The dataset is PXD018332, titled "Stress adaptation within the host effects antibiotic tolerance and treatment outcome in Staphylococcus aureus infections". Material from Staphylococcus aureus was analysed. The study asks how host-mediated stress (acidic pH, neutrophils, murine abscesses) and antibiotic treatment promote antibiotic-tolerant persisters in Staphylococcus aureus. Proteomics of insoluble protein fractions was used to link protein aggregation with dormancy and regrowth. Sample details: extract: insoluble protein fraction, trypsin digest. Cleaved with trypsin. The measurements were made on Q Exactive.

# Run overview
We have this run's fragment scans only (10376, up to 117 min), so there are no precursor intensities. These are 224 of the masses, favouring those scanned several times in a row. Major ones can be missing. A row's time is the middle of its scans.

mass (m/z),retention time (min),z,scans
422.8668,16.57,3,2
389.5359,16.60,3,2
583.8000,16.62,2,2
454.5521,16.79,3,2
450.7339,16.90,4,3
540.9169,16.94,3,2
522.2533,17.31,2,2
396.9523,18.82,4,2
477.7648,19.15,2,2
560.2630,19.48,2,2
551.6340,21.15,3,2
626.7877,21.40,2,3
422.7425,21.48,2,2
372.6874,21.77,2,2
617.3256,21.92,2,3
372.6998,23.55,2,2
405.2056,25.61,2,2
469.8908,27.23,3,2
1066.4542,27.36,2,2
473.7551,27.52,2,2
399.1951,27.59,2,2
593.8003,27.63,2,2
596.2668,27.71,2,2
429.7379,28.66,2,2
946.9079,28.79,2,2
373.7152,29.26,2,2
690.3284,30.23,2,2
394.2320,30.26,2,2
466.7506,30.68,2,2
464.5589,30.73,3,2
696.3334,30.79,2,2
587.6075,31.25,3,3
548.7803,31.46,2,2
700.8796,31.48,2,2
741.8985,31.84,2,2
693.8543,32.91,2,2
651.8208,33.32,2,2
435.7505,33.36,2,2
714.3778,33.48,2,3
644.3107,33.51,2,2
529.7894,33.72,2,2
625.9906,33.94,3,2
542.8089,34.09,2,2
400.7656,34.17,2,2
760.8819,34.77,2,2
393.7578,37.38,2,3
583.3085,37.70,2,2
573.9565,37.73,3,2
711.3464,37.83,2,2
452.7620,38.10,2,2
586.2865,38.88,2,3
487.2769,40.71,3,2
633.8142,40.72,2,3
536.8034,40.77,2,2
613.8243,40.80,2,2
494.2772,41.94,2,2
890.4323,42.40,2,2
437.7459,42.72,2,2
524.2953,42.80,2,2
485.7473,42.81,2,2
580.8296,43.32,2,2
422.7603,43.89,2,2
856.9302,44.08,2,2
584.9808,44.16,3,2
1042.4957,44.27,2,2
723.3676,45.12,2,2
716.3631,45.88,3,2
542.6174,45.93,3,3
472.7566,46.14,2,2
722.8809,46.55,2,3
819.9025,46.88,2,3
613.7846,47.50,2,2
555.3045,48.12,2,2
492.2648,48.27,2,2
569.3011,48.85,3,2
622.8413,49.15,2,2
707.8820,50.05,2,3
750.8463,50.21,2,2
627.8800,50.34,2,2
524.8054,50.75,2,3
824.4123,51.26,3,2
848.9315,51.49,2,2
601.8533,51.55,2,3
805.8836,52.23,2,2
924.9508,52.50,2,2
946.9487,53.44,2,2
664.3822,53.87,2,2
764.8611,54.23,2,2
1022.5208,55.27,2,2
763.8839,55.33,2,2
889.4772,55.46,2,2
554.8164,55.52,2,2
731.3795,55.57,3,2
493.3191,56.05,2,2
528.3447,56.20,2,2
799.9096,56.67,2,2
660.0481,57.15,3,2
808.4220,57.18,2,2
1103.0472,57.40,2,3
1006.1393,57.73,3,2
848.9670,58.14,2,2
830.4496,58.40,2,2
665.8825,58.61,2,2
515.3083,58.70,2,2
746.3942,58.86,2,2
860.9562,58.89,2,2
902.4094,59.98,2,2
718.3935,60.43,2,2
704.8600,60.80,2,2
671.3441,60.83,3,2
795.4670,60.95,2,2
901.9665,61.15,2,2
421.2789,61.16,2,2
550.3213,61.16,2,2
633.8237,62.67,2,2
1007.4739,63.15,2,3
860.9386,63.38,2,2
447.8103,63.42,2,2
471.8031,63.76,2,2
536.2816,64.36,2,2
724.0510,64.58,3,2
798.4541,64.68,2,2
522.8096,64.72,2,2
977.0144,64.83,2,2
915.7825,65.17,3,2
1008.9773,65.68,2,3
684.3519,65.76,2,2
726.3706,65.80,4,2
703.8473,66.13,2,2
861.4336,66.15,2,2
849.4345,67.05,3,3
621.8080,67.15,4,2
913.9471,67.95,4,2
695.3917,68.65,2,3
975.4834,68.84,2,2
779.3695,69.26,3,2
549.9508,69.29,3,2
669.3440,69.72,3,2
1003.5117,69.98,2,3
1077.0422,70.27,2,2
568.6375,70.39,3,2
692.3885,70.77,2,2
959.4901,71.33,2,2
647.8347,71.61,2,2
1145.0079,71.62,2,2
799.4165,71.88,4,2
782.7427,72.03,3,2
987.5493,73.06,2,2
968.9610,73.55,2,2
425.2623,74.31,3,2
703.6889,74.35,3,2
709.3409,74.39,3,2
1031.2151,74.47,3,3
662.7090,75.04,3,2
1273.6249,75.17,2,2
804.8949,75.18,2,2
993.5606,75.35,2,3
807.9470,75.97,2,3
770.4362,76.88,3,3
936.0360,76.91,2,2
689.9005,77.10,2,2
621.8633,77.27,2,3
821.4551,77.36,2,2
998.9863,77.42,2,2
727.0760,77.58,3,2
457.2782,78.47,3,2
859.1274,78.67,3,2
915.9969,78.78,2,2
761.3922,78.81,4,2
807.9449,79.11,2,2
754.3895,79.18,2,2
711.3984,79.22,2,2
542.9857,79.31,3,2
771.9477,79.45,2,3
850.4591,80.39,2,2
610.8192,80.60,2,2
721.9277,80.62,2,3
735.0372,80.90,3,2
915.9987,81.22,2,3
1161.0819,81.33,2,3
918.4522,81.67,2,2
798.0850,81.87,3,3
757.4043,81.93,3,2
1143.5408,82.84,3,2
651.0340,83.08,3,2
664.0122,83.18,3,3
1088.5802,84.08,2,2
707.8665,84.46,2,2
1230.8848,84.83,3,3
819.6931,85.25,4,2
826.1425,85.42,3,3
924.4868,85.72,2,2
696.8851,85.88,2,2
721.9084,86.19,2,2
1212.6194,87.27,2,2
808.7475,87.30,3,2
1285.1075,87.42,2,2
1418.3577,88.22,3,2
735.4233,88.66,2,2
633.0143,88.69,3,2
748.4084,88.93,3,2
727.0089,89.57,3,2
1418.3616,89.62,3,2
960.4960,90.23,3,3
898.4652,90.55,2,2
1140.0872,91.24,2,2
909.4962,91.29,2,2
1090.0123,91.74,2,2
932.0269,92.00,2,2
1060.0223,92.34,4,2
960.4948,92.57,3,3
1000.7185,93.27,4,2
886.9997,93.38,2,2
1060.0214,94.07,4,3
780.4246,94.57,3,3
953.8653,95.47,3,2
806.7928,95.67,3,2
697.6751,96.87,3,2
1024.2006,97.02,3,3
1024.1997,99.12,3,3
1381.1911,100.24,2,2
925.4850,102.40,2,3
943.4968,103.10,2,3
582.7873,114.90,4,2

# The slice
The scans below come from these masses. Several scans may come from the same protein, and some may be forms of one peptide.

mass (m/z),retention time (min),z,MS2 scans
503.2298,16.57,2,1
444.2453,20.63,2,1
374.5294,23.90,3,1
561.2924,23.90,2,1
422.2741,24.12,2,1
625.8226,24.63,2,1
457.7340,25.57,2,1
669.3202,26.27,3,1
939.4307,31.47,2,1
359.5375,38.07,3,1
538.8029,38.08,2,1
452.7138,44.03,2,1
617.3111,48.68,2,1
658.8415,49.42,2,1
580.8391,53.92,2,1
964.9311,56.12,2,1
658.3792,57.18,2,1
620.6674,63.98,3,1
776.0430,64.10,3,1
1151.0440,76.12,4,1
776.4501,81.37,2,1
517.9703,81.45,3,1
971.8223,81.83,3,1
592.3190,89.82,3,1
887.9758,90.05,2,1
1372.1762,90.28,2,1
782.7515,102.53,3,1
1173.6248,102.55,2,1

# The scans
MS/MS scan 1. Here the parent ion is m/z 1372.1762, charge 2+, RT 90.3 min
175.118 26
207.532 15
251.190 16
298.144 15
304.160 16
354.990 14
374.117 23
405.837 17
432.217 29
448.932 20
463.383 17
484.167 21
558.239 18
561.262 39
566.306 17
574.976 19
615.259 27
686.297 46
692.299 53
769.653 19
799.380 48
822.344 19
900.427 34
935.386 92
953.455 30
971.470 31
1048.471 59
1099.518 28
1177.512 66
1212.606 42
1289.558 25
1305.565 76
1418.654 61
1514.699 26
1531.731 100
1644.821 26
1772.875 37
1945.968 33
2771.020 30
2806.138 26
What each peak is: 175.12 -> y1, 304.16 -> y2, 374.12 -> internal-DEE, 432.22 -> y3, 558.24 -> b5, 561.26 -> y4, 686.30 -> b6, 692.30 -> y5, 799.38 -> b7, 900.43 -> b8, 935.39 -> y7, 953.46 -> b9-H2O, 971.47 -> b9, 1048.47 -> y8, 1099.52 -> b10, 1177.51 -> y9, 1212.61 -> b11, 1305.57 -> y10, 1418.65 -> y11, 1514.70 -> y12-NH3, 1531.73 -> y12, 1644.82 -> y13, 1772.88 -> y14
Rank 1: AIDEEQLTAQILLQELNEMEQER (99%)
Source protein: a variant or close relative of UDP-N-acetylglucosamine--N-acetylmuramyl-(pentapeptide) pyrophosphoryl-undecaprenol N-acetylglucosamine transferase (murG, P65481)

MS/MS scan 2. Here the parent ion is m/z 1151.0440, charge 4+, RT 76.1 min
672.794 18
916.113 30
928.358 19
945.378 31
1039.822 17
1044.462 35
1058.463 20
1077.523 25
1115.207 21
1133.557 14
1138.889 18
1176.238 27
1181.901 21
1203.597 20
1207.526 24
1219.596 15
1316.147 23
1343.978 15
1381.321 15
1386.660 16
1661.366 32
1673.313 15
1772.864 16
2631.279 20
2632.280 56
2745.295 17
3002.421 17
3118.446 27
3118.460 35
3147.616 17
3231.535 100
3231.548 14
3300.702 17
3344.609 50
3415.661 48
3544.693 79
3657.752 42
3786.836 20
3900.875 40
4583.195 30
What each peak is: 672.79 -> y11++, 928.36 -> b8-NH3, 945.38 -> b8, 1039.82 -> y27+++, 1044.46 -> y9, 1058.46 -> b9, 1077.52 -> y28+++, 1115.21 -> y29+++, 1138.89 -> y30+++, 1181.90 -> y31+++, 1207.53 -> y10, 1219.60 -> y32+++, 1316.15 -> y23++, 2631.28 -> y23, 2632.28 -> y23 iso1, 3002.42 -> y26
Rank 1: LSDEQENEIEALLDQENPELPRPVGNDIVHYSDYFEGAQK (90%)
Source protein: Phosphoglucosamine mutase (glmM, P65704)

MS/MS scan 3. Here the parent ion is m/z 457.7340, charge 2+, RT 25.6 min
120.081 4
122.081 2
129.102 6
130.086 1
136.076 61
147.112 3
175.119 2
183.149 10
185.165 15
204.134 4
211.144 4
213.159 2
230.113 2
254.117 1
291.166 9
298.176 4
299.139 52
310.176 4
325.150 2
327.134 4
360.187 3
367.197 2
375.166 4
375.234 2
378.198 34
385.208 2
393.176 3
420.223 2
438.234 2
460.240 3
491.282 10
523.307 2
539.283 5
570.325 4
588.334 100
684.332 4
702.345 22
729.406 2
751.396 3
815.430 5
What each peak is: 129.10 -> y1-H2O, 130.09 -> y1-NH3, 136.08 -> Y immonium, 147.11 -> y1, 183.15 -> internal-PI-CO, 204.13 -> y2, 211.14 -> internal-PI, 291.17 -> y3, 298.18 -> internal-PIS, 299.14 -> a2, 327.13 -> b2, 360.19 -> y4-H2O, 367.20 -> y7-H2O++, 378.20 -> y4, 385.21 -> internal-PISS, 491.28 -> y5, 570.33 -> y6-H2O, 588.33 -> y6, 751.40 -> y7
Rank 1: YYPISSGK (99%)
Source protein: UDP-N-acetylglucosamine--N-acetylmuramyl-(pentapeptide) pyrophosphoryl-undecaprenol N-acetylglucosamine transferase (murG, P65481)

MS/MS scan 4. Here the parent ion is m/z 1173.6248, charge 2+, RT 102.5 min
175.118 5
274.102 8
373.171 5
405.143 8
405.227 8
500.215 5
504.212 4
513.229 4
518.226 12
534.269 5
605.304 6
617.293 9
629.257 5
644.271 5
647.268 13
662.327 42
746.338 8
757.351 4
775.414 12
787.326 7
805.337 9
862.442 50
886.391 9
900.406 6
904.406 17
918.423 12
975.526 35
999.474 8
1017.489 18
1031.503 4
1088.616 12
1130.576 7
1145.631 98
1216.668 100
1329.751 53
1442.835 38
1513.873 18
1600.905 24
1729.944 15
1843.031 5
What each peak is: 175.12 -> y1, 274.10 -> internal-SGE, 373.17 -> b4, 405.14 -> internal-SGEM, 405.23 -> y3, 504.21 -> b5, 534.27 -> y4, 605.30 -> y5, 617.29 -> b6, 662.33 -> y6, 746.34 -> b7, 775.41 -> y7, 862.44 -> y8, 886.39 -> b9-H2O, 904.41 -> b9, 975.53 -> y9, 999.47 -> b10-H2O, 1017.49 -> b10, 1088.62 -> y10, 1130.58 -> b11, 1145.63 -> y11, 1216.67 -> y12, 1329.75 -> y13, 1442.84 -> y14, 1513.87 -> y15, 1600.91 -> y16, 1729.94 -> y17, 1843.03 -> y18
Rank 1: VSGEMLESALIAGLISIGAEVMR (99%)
Source protein: Phosphoglucosamine mutase (glmM, P65704)

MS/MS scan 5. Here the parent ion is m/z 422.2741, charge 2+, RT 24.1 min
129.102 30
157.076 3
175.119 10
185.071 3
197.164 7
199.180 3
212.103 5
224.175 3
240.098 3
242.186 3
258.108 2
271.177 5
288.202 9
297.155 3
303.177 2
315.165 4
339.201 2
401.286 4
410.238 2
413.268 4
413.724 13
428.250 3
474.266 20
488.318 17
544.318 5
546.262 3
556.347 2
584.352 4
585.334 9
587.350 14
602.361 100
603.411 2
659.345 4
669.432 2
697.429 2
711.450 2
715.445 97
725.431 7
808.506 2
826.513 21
What each peak is: 175.12 -> y1, 224.18 -> b2-H2O, 242.19 -> b2, 271.18 -> y2-NH3, 288.20 -> y2, 297.16 -> internal-LNS-H2O, 315.17 -> internal-LNS, 339.20 -> b3-NH3, 401.29 -> y3, 413.27 -> parent-H2O++, 428.25 -> internal-LNSI, 488.32 -> y4, 556.35 -> b5, 584.35 -> y5-H2O, 585.33 -> y5-NH3, 602.36 -> y5, 669.43 -> b6, 697.43 -> y6-H2O, 715.45 -> y6
Rank 1: KLNSIIR (99%)
Source protein: UDP-N-acetylglucosamine--N-acetylmuramyl-(pentapeptide) pyrophosphoryl-undecaprenol N-acetylglucosamine transferase (murG, P65481)

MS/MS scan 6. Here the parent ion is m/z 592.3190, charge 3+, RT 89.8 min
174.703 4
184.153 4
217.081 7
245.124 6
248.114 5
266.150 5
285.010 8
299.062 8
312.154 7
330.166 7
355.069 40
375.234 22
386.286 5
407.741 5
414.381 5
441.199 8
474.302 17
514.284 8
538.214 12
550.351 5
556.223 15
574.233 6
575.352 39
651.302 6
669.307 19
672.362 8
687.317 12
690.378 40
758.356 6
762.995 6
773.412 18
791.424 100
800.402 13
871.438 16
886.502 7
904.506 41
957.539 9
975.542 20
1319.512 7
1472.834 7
What each peak is: 217.08 -> a2, 245.12 -> y2-NH3, 330.17 -> a3, 375.23 -> y3, 441.20 -> b4-H2O, 474.30 -> y4, 556.22 -> b5-H2O, 574.23 -> b5, 575.35 -> y5, 669.31 -> b6-H2O, 672.36 -> y6-H2O, 687.32 -> b6, 690.38 -> y6, 773.41 -> y7-H2O, 791.42 -> y7, 800.40 -> b7, 871.44 -> b8, 886.50 -> y8-H2O, 904.51 -> y8, 957.54 -> y9-H2O, 975.54 -> y9
Rank 1: EDLTDLLAITDTVISR (99%)
Source protein: UDP-N-acetylglucosamine--N-acetylmuramyl-(pentapeptide) pyrophosphoryl-undecaprenol N-acetylglucosamine transferase (murG, P65481)

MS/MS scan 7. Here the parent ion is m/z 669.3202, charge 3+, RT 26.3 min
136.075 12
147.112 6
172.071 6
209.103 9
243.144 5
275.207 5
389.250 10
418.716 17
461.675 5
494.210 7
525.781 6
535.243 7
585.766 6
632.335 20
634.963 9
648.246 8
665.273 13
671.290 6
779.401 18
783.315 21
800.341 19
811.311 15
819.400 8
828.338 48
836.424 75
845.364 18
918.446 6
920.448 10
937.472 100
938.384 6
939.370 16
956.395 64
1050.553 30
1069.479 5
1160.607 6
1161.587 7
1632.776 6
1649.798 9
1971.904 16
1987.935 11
What each peak is: 136.08 -> Y immonium, 147.11 -> y1, 172.07 -> b2, 209.10 -> internal-AH, 243.14 -> internal-NK, 275.21 -> y2, 389.25 -> y3, 418.72 -> y7++, 494.21 -> b5, 525.78 -> y9++, 535.24 -> b10++, 585.77 -> b11++, 632.34 -> y5, 648.25 -> b7-NH3, 665.27 -> b7, 779.40 -> y6, 800.34 -> a8, 811.31 -> b8-NH3, 819.40 -> y7-NH3, 828.34 -> b8, 836.42 -> y7, 920.45 -> y8-NH3, 937.47 -> y8, 938.38 -> b9-H2O, 939.37 -> b9-NH3, 956.40 -> b9, 1050.55 -> y9, 1069.48 -> b10, 1160.61 -> y10-H2O, 1161.59 -> y10-NH3, 1632.78 -> y14-NH3, 1649.80 -> y14
Rank 1: NGNAHNGYQLTGFNENKK (99%)
Source protein: UDP-N-acetylglucosamine--N-acetylmuramyl-(pentapeptide) pyrophosphoryl-undecaprenol N-acetylglucosamine transferase (murG, P65481)

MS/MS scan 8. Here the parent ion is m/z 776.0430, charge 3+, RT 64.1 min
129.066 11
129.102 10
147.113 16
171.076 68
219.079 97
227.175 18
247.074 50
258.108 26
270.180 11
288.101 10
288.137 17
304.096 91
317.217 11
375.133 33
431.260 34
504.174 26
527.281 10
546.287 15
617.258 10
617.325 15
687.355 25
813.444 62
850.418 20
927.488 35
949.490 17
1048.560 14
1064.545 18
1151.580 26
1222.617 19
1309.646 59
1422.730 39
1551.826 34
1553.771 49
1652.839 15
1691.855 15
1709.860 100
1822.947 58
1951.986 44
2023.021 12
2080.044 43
What each peak is: 129.07 -> internal-GA, 129.10 -> y1-H2O, 147.11 -> y1, 219.08 -> a2, 247.07 -> b2, 258.11 -> internal-GAE, 270.18 -> internal-LGV, 288.14 -> internal-GVM, 304.10 -> b3, 317.22 -> y3, 375.13 -> b4, 431.26 -> y4, 504.17 -> b5, 546.29 -> y5, 617.26 -> b6, 617.33 -> y6, 813.44 -> y8, 927.49 -> y9, 1064.55 -> y10, 1151.58 -> y11, 1222.62 -> y12, 1309.65 -> y13, 1422.73 -> y14, 1553.77 -> y15, 1652.84 -> y16, 1691.86 -> y17-H2O, 1709.86 -> y17, 1822.95 -> y18, 1951.99 -> y19, 2023.02 -> y20, 2080.04 -> y21
Rank 1: DMGAELGVMISASHNPVADNGIK (99%)
Source protein: Phosphoglucosamine mutase (glmM, P65704)

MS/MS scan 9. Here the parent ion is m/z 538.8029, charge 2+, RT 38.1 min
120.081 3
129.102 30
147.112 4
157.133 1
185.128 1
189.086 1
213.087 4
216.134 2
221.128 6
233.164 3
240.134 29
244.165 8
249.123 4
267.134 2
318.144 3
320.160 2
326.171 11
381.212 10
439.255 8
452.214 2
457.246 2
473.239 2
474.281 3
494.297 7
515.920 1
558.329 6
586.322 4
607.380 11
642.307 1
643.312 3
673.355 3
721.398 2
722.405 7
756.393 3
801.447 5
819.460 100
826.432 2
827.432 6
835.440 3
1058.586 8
What each peak is: 120.08 -> F immonium, 129.10 -> y1-H2O, 147.11 -> y1, 213.09 -> internal-PD, 216.13 -> y2-H2O, 240.13 -> b2-H2O, 326.17 -> internal-PDL, 381.21 -> y3, 439.26 -> internal-PDLL, 452.21 -> b4-H2O, 474.28 -> y8++, 494.30 -> y4, 586.32 -> internal-PDLLF, 607.38 -> y5, 673.36 -> internal-PDLLFS, 722.41 -> y6, 801.45 -> y7-H2O, 819.46 -> y7, 826.43 -> b7-NH3
Rank 1: EKPDLLFSK (99%)
Source protein: UDP-N-acetylglucosamine--N-acetylmuramyl-(pentapeptide) pyrophosphoryl-undecaprenol N-acetylglucosamine transferase (murG, P65481)

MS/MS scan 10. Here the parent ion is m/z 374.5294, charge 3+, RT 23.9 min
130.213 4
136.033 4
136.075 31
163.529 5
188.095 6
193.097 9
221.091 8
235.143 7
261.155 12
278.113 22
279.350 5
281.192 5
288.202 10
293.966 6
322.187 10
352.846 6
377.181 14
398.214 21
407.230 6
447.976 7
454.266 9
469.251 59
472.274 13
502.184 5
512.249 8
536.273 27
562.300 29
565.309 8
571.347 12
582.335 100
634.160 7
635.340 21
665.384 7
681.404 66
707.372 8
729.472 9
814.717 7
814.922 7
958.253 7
What each peak is: 136.08 -> Y immonium, 193.10 -> a2, 221.09 -> b2, 261.16 -> y2, 278.11 -> b3, 322.19 -> internal-LAH, 377.18 -> internal-GGYV, 398.21 -> y3, 469.25 -> y4, 565.31 -> y5-NH3, 582.34 -> y5, 681.40 -> y6
Rank 1: YGGYVLAHNK (99%)
Source protein: Phosphoglucosamine mutase (glmM, P65704)

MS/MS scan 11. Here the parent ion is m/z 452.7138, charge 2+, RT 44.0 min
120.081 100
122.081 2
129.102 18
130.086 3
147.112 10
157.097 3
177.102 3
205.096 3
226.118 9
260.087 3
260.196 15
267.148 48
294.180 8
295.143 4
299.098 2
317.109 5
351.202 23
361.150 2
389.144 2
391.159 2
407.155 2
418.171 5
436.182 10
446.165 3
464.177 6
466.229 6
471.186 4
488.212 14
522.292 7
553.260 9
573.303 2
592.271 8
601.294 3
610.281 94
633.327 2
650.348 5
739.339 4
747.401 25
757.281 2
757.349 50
What each peak is: 120.08 -> F immonium, 129.10 -> y1-H2O, 130.09 -> y1-NH3, 147.11 -> y1, 177.10 -> internal-FG-CO, 205.10 -> internal-FG, 260.09 -> internal-GSD, 267.15 -> a2, 294.18 -> y2, 295.14 -> b2, 317.11 -> internal-GSDG, 351.20 -> y3, 407.16 -> internal-FGSD, 466.23 -> y4, 553.26 -> y5, 592.27 -> y6-H2O, 610.28 -> y6, 739.34 -> y7-H2O, 757.35 -> y7
Rank 1: FFGSDGFK (99%)
Source protein: Phosphoglucosamine mutase (glmM, P65704)

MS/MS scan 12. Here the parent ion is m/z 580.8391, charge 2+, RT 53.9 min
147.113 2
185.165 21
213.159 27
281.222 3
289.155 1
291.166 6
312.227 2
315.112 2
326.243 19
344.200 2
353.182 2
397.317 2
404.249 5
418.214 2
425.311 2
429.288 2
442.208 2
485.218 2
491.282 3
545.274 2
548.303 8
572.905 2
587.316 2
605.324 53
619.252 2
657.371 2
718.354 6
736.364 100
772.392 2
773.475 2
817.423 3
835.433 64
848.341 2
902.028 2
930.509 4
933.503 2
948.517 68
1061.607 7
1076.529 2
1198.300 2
What each peak is: 147.11 -> y1, 185.17 -> a2, 213.16 -> b2, 291.17 -> y3, 326.24 -> b3, 344.20 -> internal-LVM, 397.32 -> a4, 404.25 -> y4, 425.31 -> b4, 491.28 -> y5, 548.30 -> y6, 587.32 -> y7-H2O, 605.32 -> y7, 718.35 -> y8-H2O, 736.36 -> y8, 817.42 -> y9-H2O, 835.43 -> y9, 930.51 -> y10-H2O, 948.52 -> y10, 1061.61 -> y11
Rank 1: VLLVMGGSLGSK (99%)
Source protein: UDP-N-acetylglucosamine--N-acetylmuramyl-(pentapeptide) pyrophosphoryl-undecaprenol N-acetylglucosamine transferase (murG, P65481)

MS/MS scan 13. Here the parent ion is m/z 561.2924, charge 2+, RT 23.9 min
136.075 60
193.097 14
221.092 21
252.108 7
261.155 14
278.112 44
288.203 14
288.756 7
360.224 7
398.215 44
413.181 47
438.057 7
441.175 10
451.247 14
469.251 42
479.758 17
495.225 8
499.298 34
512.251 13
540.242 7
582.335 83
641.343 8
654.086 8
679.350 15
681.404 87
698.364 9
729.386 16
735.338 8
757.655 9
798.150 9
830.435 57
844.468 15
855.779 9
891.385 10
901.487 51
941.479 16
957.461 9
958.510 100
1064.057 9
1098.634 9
Same neutral mass as scan 10, in a different charge state and at about the same time. Shared peaks include that scan's b2, b3, y2, y3, y4, y5 and y6.
What each peak is: 136.08 -> Y immonium, 193.10 -> a2, 221.09 -> b2, 252.11 -> internal-HN, 261.16 -> y2, 278.11 -> b3, 398.22 -> y3, 413.18 -> a4, 441.18 -> b4, 451.25 -> y8++, 469.25 -> y4, 479.76 -> y9++, 512.25 -> a5, 540.24 -> b5, 582.34 -> y5, 681.40 -> y6, 844.47 -> y7, 901.49 -> y8, 941.48 -> y9-NH3, 957.46 -> b9-H2O, 958.51 -> y9
Rank 1: YGGYVLAHNK (99%)
Source protein: Phosphoglucosamine mutase (glmM, P65704)

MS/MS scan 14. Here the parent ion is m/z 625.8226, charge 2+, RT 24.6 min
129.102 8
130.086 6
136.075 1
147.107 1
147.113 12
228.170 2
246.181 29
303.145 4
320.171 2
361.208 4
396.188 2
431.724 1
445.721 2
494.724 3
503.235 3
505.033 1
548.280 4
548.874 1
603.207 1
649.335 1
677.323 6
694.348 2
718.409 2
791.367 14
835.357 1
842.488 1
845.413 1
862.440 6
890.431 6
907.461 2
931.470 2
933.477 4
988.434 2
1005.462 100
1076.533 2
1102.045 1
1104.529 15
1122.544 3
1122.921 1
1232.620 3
What each peak is: 129.10 -> y1-H2O, 130.09 -> y1-NH3, 136.08 -> Y immonium, 147.11 -> y1, 228.17 -> y2-H2O, 246.18 -> y2, 303.15 -> b2-NH3, 320.17 -> b2, 361.21 -> y3, 396.19 -> b6++, 445.72 -> b7++, 494.72 -> b8-NH3++, 503.24 -> b8++, 548.28 -> b4, 677.32 -> b5, 791.37 -> b6, 862.44 -> a7, 890.43 -> b7, 931.47 -> y8, 988.43 -> b8-NH3, 1005.46 -> b8, 1076.53 -> a9, 1104.53 -> b9
Rank 1: YRVEENVDVK (99%)
Source protein: Phosphoglucosamine mutase (glmM, P65704)

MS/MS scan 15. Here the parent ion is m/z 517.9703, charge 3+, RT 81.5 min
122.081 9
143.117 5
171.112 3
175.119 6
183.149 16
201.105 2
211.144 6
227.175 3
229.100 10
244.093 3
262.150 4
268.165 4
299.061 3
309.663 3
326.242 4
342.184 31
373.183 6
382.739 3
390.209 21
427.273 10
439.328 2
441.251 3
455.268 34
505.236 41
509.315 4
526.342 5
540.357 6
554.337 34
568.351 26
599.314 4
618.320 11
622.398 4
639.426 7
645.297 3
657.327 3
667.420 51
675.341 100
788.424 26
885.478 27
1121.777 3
What each peak is: 143.12 -> internal-LG-CO, 171.11 -> internal-LG, 175.12 -> y1, 183.15 -> a2, 201.11 -> internal-PM-CO, 211.14 -> b2, 227.18 -> internal-LL, 229.10 -> internal-PM, 244.09 -> internal-DQ, 262.15 -> y2, 268.17 -> internal-PLG, 309.66 -> y5++, 326.24 -> internal-LLV, 342.18 -> b3, 373.18 -> y3-NH3, 390.21 -> y3, 427.27 -> a4, 455.27 -> b4, 505.24 -> y4, 540.36 -> a5, 554.34 -> internal-PMLLV, 568.35 -> b5, 618.32 -> y5, 639.43 -> a6, 657.33 -> y6-H2O, 667.42 -> b6, 675.34 -> y6, 788.42 -> y7, 885.48 -> y8
Rank 1: IPMLLVPLGLDQSR (99%)
Source protein: UDP-N-acetylglucosamine--N-acetylmuramyl-(pentapeptide) pyrophosphoryl-undecaprenol N-acetylglucosamine transferase (murG, P65481)

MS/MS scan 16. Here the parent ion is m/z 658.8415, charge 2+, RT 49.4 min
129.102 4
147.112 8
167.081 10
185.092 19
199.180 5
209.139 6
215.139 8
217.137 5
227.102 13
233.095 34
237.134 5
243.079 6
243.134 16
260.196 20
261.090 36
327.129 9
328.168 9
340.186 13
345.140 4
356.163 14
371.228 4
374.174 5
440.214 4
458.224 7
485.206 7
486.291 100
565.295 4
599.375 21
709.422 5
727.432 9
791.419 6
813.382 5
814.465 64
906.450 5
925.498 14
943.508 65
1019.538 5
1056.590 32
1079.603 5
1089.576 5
What each peak is: 129.10 -> y1-H2O, 147.11 -> y1, 215.14 -> internal-IE-CO, 227.10 -> internal-PE, 233.10 -> a2, 243.08 -> b2-H2O, 243.13 -> internal-IE, 260.20 -> y2, 261.09 -> b2, 327.13 -> internal-ESQ-H2O, 340.19 -> internal-LPE, 345.14 -> internal-ESQ, 356.16 -> b3-H2O, 371.23 -> y3-H2O, 374.17 -> b3, 458.22 -> internal-IESQ, 485.21 -> b4-H2O, 486.29 -> y4, 599.38 -> y5, 709.42 -> y6-H2O, 727.43 -> y6, 813.38 -> b7-H2O, 814.47 -> y7, 925.50 -> y8-H2O, 943.51 -> y8, 1056.59 -> y9
Rank 1: EMIESQLPEIK (99%)
Source protein: UDP-N-acetylglucosamine--N-acetylmuramyl-(pentapeptide) pyrophosphoryl-undecaprenol N-acetylglucosamine transferase (murG, P65481)

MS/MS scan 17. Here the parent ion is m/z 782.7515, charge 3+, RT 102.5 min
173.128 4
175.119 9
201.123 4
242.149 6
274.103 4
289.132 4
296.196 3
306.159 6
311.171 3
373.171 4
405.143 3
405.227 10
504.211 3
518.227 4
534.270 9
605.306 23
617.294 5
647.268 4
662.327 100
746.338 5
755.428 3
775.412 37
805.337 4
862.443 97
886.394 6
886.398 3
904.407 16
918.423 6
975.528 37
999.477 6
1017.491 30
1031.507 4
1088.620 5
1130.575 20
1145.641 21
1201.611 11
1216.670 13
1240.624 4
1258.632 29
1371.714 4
Same neutral mass as scan 4, at another charge and at about the same time. Shared peaks include that scan's y5, y6, y7, y8, y9, y10, y11 and y12.
What each peak is: 173.13 -> internal-IS-CO, 175.12 -> y1, 201.12 -> internal-IS, 242.15 -> internal-IAG, 274.10 -> internal-SGE, 289.13 -> y2-NH3, 306.16 -> y2, 373.17 -> b4, 405.14 -> internal-SGEM, 405.23 -> y3, 504.21 -> b5, 534.27 -> y4, 605.31 -> y5, 617.29 -> b6, 662.33 -> y6, 746.34 -> b7, 775.41 -> y7, 862.44 -> y8, 886.40 -> b9-H2O, 904.41 -> b9, 975.53 -> y9, 999.48 -> b10-H2O, 1017.49 -> b10, 1088.62 -> y10, 1130.58 -> b11, 1145.64 -> y11, 1201.61 -> b12, 1216.67 -> y12, 1240.62 -> b13-H2O, 1258.63 -> b13, 1371.71 -> b14
Rank 1: VSGEMLESALIAGLISIGAEVMR (99%)
Source protein: Phosphoglucosamine mutase (glmM, P65704)

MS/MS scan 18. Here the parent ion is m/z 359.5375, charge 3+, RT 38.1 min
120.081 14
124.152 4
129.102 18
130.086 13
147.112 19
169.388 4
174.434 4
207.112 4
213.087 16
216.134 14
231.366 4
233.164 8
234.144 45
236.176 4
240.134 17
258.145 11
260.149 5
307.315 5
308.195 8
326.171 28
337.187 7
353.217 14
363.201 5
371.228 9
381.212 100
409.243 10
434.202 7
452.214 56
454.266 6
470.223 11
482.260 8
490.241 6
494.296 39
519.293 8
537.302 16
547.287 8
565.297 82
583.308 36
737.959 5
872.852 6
The same neutral mass as scan 9, in a different charge state and at about the same time. Shared peaks include that scan's y1, y3 and y4.
What each peak is: 120.08 -> F immonium, 129.10 -> y1-H2O, 130.09 -> y1-NH3, 147.11 -> y1, 213.09 -> internal-PD, 216.13 -> y2-H2O, 234.14 -> y2, 240.13 -> b2-H2O, 258.15 -> b2, 326.17 -> internal-PDL, 337.19 -> b3-H2O, 363.20 -> y3-H2O, 381.21 -> y3, 452.21 -> b4-H2O, 454.27 -> internal-KPDL, 470.22 -> b4, 494.30 -> y4, 565.30 -> b5-H2O, 583.31 -> b5
Rank 1: EKPDLLFSK (99%)
Source protein: UDP-N-acetylglucosamine--N-acetylmuramyl-(pentapeptide) pyrophosphoryl-undecaprenol N-acetylglucosamine transferase (murG, P65481)

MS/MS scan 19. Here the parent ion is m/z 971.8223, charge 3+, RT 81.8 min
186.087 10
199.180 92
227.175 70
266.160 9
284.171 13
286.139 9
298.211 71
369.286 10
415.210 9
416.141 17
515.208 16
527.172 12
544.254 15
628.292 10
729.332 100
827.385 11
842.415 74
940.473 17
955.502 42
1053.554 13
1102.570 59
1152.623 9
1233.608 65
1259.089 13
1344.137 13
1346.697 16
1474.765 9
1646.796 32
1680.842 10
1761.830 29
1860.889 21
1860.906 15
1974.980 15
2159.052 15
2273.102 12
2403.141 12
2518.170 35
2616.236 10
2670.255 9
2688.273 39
What each peak is: 186.09 -> internal-GQ, 199.18 -> a2, 227.18 -> b2, 266.16 -> y2-H2O, 284.17 -> y2, 286.14 -> internal-AVD, 298.21 -> b3, 415.21 -> y3, 416.14 -> internal-DENG, 544.25 -> y4, 729.33 -> y6, 842.42 -> y7, 940.47 -> b9, 955.50 -> y8, 1053.55 -> b10, 1102.57 -> y9, 1152.62 -> b11, 1233.61 -> y10, 1259.09 -> y22++, 1344.14 -> y24++, 1346.70 -> y11, 1646.80 -> y14, 1680.84 -> b16, 1761.83 -> y15, 1860.91 -> y16, 2159.05 -> y19, 2273.10 -> y20, 2616.24 -> y23, 2670.26 -> y24-NH3
Rank 1: IIAVDENGQIVDGDQIMFIIGQEMHK (99%)
Source protein: Phosphoglucosamine mutase (glmM, P65704)

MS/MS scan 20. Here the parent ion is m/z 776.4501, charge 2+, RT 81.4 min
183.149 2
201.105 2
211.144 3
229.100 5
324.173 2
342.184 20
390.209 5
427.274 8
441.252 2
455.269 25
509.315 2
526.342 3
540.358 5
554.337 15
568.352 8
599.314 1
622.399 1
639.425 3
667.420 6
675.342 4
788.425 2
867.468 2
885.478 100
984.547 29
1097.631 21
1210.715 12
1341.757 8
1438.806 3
Same neutral mass as scan 15, at another charge and at about the same time. The peaks in common include that scan's b3, b4, b5, b6, y3, y6, y7 and y8.
What each peak is: 183.15 -> a2, 201.11 -> internal-PM-CO, 211.14 -> b2, 229.10 -> internal-PM, 324.17 -> b3-H2O, 342.18 -> b3, 390.21 -> y3, 427.27 -> a4, 455.27 -> b4, 540.36 -> a5, 554.34 -> internal-PMLLV, 568.35 -> b5, 639.43 -> a6, 667.42 -> b6, 675.34 -> y6, 788.43 -> y7, 867.47 -> y8-H2O, 885.48 -> y8, 984.55 -> y9, 1097.63 -> y10, 1210.72 -> y11, 1341.76 -> y12, 1438.81 -> y13
Rank 1: IPMLLVPLGLDQSR (99%)
Source protein: UDP-N-acetylglucosamine--N-acetylmuramyl-(pentapeptide) pyrophosphoryl-undecaprenol N-acetylglucosamine transferase (murG, P65481)

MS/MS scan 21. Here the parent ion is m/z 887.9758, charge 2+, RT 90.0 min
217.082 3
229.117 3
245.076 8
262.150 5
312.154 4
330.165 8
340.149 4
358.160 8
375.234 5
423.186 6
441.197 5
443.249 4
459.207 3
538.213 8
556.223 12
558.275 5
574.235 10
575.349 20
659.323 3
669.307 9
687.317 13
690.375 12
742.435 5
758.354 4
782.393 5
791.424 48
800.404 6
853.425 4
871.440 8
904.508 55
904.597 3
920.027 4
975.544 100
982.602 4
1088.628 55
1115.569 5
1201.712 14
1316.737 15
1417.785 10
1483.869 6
Same neutral mass as scan 6, in a different charge state and at about the same time. The peaks in common include scan 6's b7, b8, y3, y5, y6, y7, y8 and y9.
What each peak is: 217.08 -> a2, 229.12 -> internal-DL, 245.08 -> b2, 262.15 -> y2, 330.17 -> a3, 340.15 -> b3-H2O, 358.16 -> b3, 375.23 -> y3, 441.20 -> b4-H2O, 443.25 -> internal-LTDL, 459.21 -> b4, 556.22 -> b5-H2O, 574.24 -> b5, 575.35 -> y5, 659.32 -> a6, 669.31 -> b6-H2O, 687.32 -> b6, 690.38 -> y6, 782.39 -> b7-H2O, 791.42 -> y7, 800.40 -> b7, 853.43 -> b8-H2O, 871.44 -> b8, 904.51 -> y8, 975.54 -> y9, 1088.63 -> y10, 1201.71 -> y11, 1316.74 -> y12, 1417.79 -> y13
Rank 1: EDLTDLLAITDTVISR (99%)
Source protein: UDP-N-acetylglucosamine--N-acetylmuramyl-(pentapeptide) pyrophosphoryl-undecaprenol N-acetylglucosamine transferase (murG, P65481)

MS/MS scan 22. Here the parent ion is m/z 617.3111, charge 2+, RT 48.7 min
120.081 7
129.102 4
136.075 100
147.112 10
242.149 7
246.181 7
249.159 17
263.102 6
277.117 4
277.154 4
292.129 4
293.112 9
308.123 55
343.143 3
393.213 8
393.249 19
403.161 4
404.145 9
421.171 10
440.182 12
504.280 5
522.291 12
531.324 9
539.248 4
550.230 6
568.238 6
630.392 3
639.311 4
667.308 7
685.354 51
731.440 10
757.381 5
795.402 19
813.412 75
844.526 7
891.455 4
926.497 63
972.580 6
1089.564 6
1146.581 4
What each peak is: 120.08 -> F immonium, 129.10 -> y1-H2O, 136.08 -> Y immonium, 147.11 -> y1, 242.15 -> internal-IQ, 246.18 -> y2, 249.16 -> internal-YI-CO, 277.12 -> internal-EF, 277.15 -> internal-YI, 292.13 -> internal-QY, 293.11 -> internal-YE, 308.12 -> b3, 393.25 -> y3, 403.16 -> internal-QYE-H2O, 421.17 -> internal-QYE, 440.18 -> internal-YEF, 504.28 -> y4-H2O, 522.29 -> y4, 539.25 -> internal-YEFV, 568.24 -> internal-QYEF, 685.35 -> y5, 795.40 -> y6-H2O, 813.41 -> y6, 926.50 -> y7, 1089.56 -> y8, 1146.58 -> y9
Rank 1: SGYIQYEFVK (99%)
Source protein: UDP-N-acetylglucosamine--N-acetylmuramyl-(pentapeptide) pyrophosphoryl-undecaprenol N-acetylglucosamine transferase (murG, P65481)

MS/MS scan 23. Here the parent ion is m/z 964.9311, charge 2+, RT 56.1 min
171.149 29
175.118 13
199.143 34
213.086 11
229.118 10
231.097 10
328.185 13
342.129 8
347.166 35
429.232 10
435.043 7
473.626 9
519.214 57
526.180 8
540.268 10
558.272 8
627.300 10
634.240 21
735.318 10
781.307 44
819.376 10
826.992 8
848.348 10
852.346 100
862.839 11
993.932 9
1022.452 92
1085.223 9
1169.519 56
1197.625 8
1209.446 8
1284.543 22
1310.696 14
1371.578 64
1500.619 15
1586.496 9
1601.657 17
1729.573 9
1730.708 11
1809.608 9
What each peak is: 171.15 -> a2, 175.12 -> y1, 199.14 -> b2, 213.09 -> internal-ET-H2O, 229.12 -> internal-VE, 231.10 -> internal-ET, 328.19 -> b3, 347.17 -> y3, 429.23 -> b4, 519.21 -> y5, 540.27 -> b5-H2O, 558.27 -> b5, 627.30 -> b6-H2O, 634.24 -> y6, 781.31 -> y7, 852.35 -> y8, 1022.45 -> y10, 1169.52 -> y11, 1284.54 -> y12, 1371.58 -> y13, 1500.62 -> y14, 1601.66 -> y15, 1730.71 -> y16
Rank 1: VVETESDFGLAFDGDGDR (99%)
Source protein: Phosphoglucosamine mutase (glmM, P65704)

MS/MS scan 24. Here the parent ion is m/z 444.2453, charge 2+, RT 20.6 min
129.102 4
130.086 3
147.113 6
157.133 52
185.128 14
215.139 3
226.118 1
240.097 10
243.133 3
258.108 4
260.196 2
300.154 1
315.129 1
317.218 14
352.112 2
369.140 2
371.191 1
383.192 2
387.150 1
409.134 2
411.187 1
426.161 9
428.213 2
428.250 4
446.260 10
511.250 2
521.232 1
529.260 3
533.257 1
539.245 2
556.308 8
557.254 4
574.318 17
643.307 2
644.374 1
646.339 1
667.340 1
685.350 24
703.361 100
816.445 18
What each peak is: 129.10 -> y1-H2O, 130.09 -> y1-NH3, 147.11 -> y1, 157.13 -> a2, 185.13 -> b2, 215.14 -> internal-LE-CO, 240.10 -> internal-EQ-H2O, 243.13 -> internal-LE, 258.11 -> internal-EQ, 260.20 -> y2, 300.15 -> internal-EGI, 315.13 -> internal-QEG, 317.22 -> y3, 369.14 -> internal-EQE-H2O, 371.19 -> internal-LEQ, 387.15 -> internal-EQE, 428.21 -> internal-QEGI, 428.25 -> y4-H2O, 446.26 -> y4, 556.31 -> y5-H2O, 574.32 -> y5, 685.35 -> y6-H2O, 703.36 -> y6, 816.45 -> y7
Rank 1: ALEQEGIK (99%)
Source protein: Phosphoglucosamine mutase (glmM, P65704)

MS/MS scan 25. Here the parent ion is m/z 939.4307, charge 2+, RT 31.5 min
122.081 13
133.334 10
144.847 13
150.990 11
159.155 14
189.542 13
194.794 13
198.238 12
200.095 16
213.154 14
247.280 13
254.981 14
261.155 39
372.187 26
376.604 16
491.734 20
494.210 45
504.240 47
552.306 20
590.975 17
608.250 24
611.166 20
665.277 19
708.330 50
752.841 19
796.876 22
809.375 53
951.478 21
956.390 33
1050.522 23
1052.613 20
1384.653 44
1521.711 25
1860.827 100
Relative to scan 7, the neutral mass is about 128.09 Da lighter. The peaks in common include scan 7's b5, b7 and b9. Shifted by that mass: that scan's y3 to 261.16 (y2 here), y5 to 504.24 (y4 here), y7 to 708.33 (y6 here), y8 to 809.38 (y7 here), y14 to 1521.71 (y13 here).
What each peak is: 261.16 -> y2, 372.19 -> y3-H2O, 494.21 -> b5, 504.24 -> y4, 608.25 -> b6, 665.28 -> b7, 708.33 -> y6, 752.84 -> y13-NH3++, 796.88 -> y14++, 809.38 -> y7, 956.39 -> b9, 1050.52 -> y9, 1384.65 -> y12, 1521.71 -> y13
Rank 1: NGNAHNGYQLTGFNENK (99%)
Source protein: UDP-N-acetylglucosamine--N-acetylmuramyl-(pentapeptide) pyrophosphoryl-undecaprenol N-acetylglucosamine transferase (murG, P65481)

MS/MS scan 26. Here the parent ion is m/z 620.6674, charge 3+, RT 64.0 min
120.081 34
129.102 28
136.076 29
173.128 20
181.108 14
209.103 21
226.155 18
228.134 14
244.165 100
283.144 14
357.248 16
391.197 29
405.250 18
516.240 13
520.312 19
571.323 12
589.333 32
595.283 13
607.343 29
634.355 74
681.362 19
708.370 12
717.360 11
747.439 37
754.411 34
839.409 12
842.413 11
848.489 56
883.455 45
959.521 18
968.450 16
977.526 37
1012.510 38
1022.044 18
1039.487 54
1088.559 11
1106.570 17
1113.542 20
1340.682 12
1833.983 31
What each peak is: 120.08 -> F immonium, 129.10 -> y1-H2O, 136.08 -> Y immonium, 226.16 -> y2-H2O, 228.13 -> internal-LN, 244.17 -> y2, 357.25 -> y3, 391.20 -> internal-LNY, 405.25 -> b3, 520.31 -> y4, 589.33 -> b5-H2O, 607.34 -> b5, 634.36 -> y5, 747.44 -> y6, 754.41 -> b6, 848.49 -> y7, 883.46 -> b7, 959.52 -> y8-H2O, 977.53 -> y8, 1088.56 -> y9-H2O, 1106.57 -> y9, 1113.54 -> b9, 1340.68 -> b11
Rank 1: KIYTTFEETLNYLPK (99%)
Source protein: UDP-N-acetylglucosamine--N-acetylmuramyl-(pentapeptide) pyrophosphoryl-undecaprenol N-acetylglucosamine transferase (murG, P65481)

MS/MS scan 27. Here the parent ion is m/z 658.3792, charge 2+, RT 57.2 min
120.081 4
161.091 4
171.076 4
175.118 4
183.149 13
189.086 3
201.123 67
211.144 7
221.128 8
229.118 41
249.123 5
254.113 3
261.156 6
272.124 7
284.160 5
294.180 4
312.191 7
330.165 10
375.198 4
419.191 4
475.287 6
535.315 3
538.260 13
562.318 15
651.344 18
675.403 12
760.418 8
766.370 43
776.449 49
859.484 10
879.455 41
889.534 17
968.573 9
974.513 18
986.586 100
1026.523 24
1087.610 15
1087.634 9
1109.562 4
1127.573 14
What each peak is: 183.15 -> internal-PI-CO, 201.12 -> a2, 211.14 -> internal-PI, 229.12 -> b2, 261.16 -> y2, 294.18 -> internal-ITP-H2O, 312.19 -> internal-ITP, 330.17 -> b3, 475.29 -> y4, 535.32 -> y10-H2O++, 562.32 -> y5, 675.40 -> y6, 776.45 -> y7, 889.53 -> y8, 968.57 -> y9-H2O, 986.59 -> y9, 1087.63 -> y10
Rank 1: DITPITLSTINK (50%); DITPITLSTLNK (50%)
I/L variants: identical fragment masses.
Source protein: EVE domain-containing protein (G0Y27_09905, A0A6G4Q490)
Likely also present: TSTFLDIYAER, charge 2, m/z 658.33; its peaks: 175.12 -> y1, 189.09 -> b2, 375.20 -> y3, 538.26 -> y4, 651.34 -> y5, 766.37 -> y6, 879.46 -> y7, 1026.52 -> y8, 1127.57 -> y9

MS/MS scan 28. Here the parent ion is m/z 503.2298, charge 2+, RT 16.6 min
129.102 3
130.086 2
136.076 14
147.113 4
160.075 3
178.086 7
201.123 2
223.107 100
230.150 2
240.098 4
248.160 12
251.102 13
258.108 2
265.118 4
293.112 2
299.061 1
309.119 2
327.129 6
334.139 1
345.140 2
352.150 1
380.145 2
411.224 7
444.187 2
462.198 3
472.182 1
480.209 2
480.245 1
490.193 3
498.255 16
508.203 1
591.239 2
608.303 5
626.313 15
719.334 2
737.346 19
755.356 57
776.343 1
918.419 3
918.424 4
What each peak is: 129.10 -> y1-H2O, 130.09 -> y1-NH3, 136.08 -> Y immonium, 147.11 -> y1, 223.11 -> a2, 230.15 -> y2-H2O, 240.10 -> internal-EQ-H2O, 248.16 -> y2, 251.10 -> b2, 258.11 -> internal-EQ, 265.12 -> internal-YT, 293.11 -> internal-YE, 327.13 -> internal-EQS-H2O, 345.14 -> internal-EQS, 352.15 -> a3, 380.15 -> b3, 411.22 -> y3, 480.21 -> a4, 480.25 -> y4-H2O, 490.19 -> b4-H2O, 498.26 -> y4, 508.20 -> b4, 608.30 -> y5-H2O, 626.31 -> y5, 737.35 -> y6-H2O, 755.36 -> y6, 918.42 -> y7
Rank 1: SYEQSYTK (99%)
Source protein: UDP-N-acetylglucosamine--N-acetylmuramyl-(pentapeptide) pyrophosphoryl-undecaprenol N-acetylglucosamine transferase (murG, P65481)

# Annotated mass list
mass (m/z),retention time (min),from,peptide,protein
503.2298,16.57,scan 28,SYEQSYTK,murG
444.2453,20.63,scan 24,ALEQEGIK,glmM
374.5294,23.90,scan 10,YGGYVLAHNK,glmM
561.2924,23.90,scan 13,YGGYVLAHNK,glmM
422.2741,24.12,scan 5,KLNSIIR,murG
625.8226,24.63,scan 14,YRVEENVDVK,glmM
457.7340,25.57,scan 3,YYPISSGK,murG
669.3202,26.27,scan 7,NGNAHNGYQLTGFNENKK,murG
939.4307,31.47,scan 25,NGNAHNGYQLTGFNENK,murG
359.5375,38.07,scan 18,EKPDLLFSK,murG
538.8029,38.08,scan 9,EKPDLLFSK,murG
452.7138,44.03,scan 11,FFGSDGFK,glmM
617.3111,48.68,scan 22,SGYIQYEFVK,murG
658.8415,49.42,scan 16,EMIESQLPEIK,murG
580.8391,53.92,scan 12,VLLVMGGSLGSK,murG
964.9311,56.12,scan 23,VVETESDFGLAFDGDGDR,glmM
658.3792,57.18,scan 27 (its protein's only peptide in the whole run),DITPITLSTINK (I or L uncertain),EVE domain-containing protein (A0A6G4Q490) (rests on one peptide)
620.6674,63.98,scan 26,KIYTTFEETLNYLPK,murG
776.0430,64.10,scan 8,DMGAELGVMISASHNPVADNGIK,glmM
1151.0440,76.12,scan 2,LSDEQENEIEALLDQENPELPRPVGNDIVHYSDYFEGAQK,glmM
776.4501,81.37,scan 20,IPMLLVPLGLDQSR,murG
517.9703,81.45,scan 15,IPMLLVPLGLDQSR,murG
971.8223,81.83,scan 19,IIAVDENGQIVDGDQIMFIIGQEMHK,glmM
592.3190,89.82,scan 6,EDLTDLLAITDTVISR,murG
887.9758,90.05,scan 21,EDLTDLLAITDTVISR,murG
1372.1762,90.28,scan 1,AIDEEQLTAQILLQELNEMEQER,a variant or close relative of murG
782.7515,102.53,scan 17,VSGEMLESALIAGLISIGAEVMR,glmM
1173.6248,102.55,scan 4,VSGEMLESALIAGLISIGAEVMR,glmM

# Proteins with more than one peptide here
- Scans 1, 3, 5, 6, 7, 9, 12, 15, 16, 18, 20, 21, 22, 25, 26 and 28: 13 peptides of UDP-N-acetylglucosamine--N-acetylmuramyl-(pentapeptide) pyrophosphoryl-undecaprenol N-acetylglucosamine transferase (murG, P65481) or of its close relatives.
- Scans 2, 4, 8, 10, 11, 13, 14, 17, 19, 23 and 24: 9 peptides of Phosphoglucosamine mutase (glmM, P65704). These scans cover residues 29-38, 53-75, 90-160, 230-273, 295-302 and 384-393 of its 451 residues.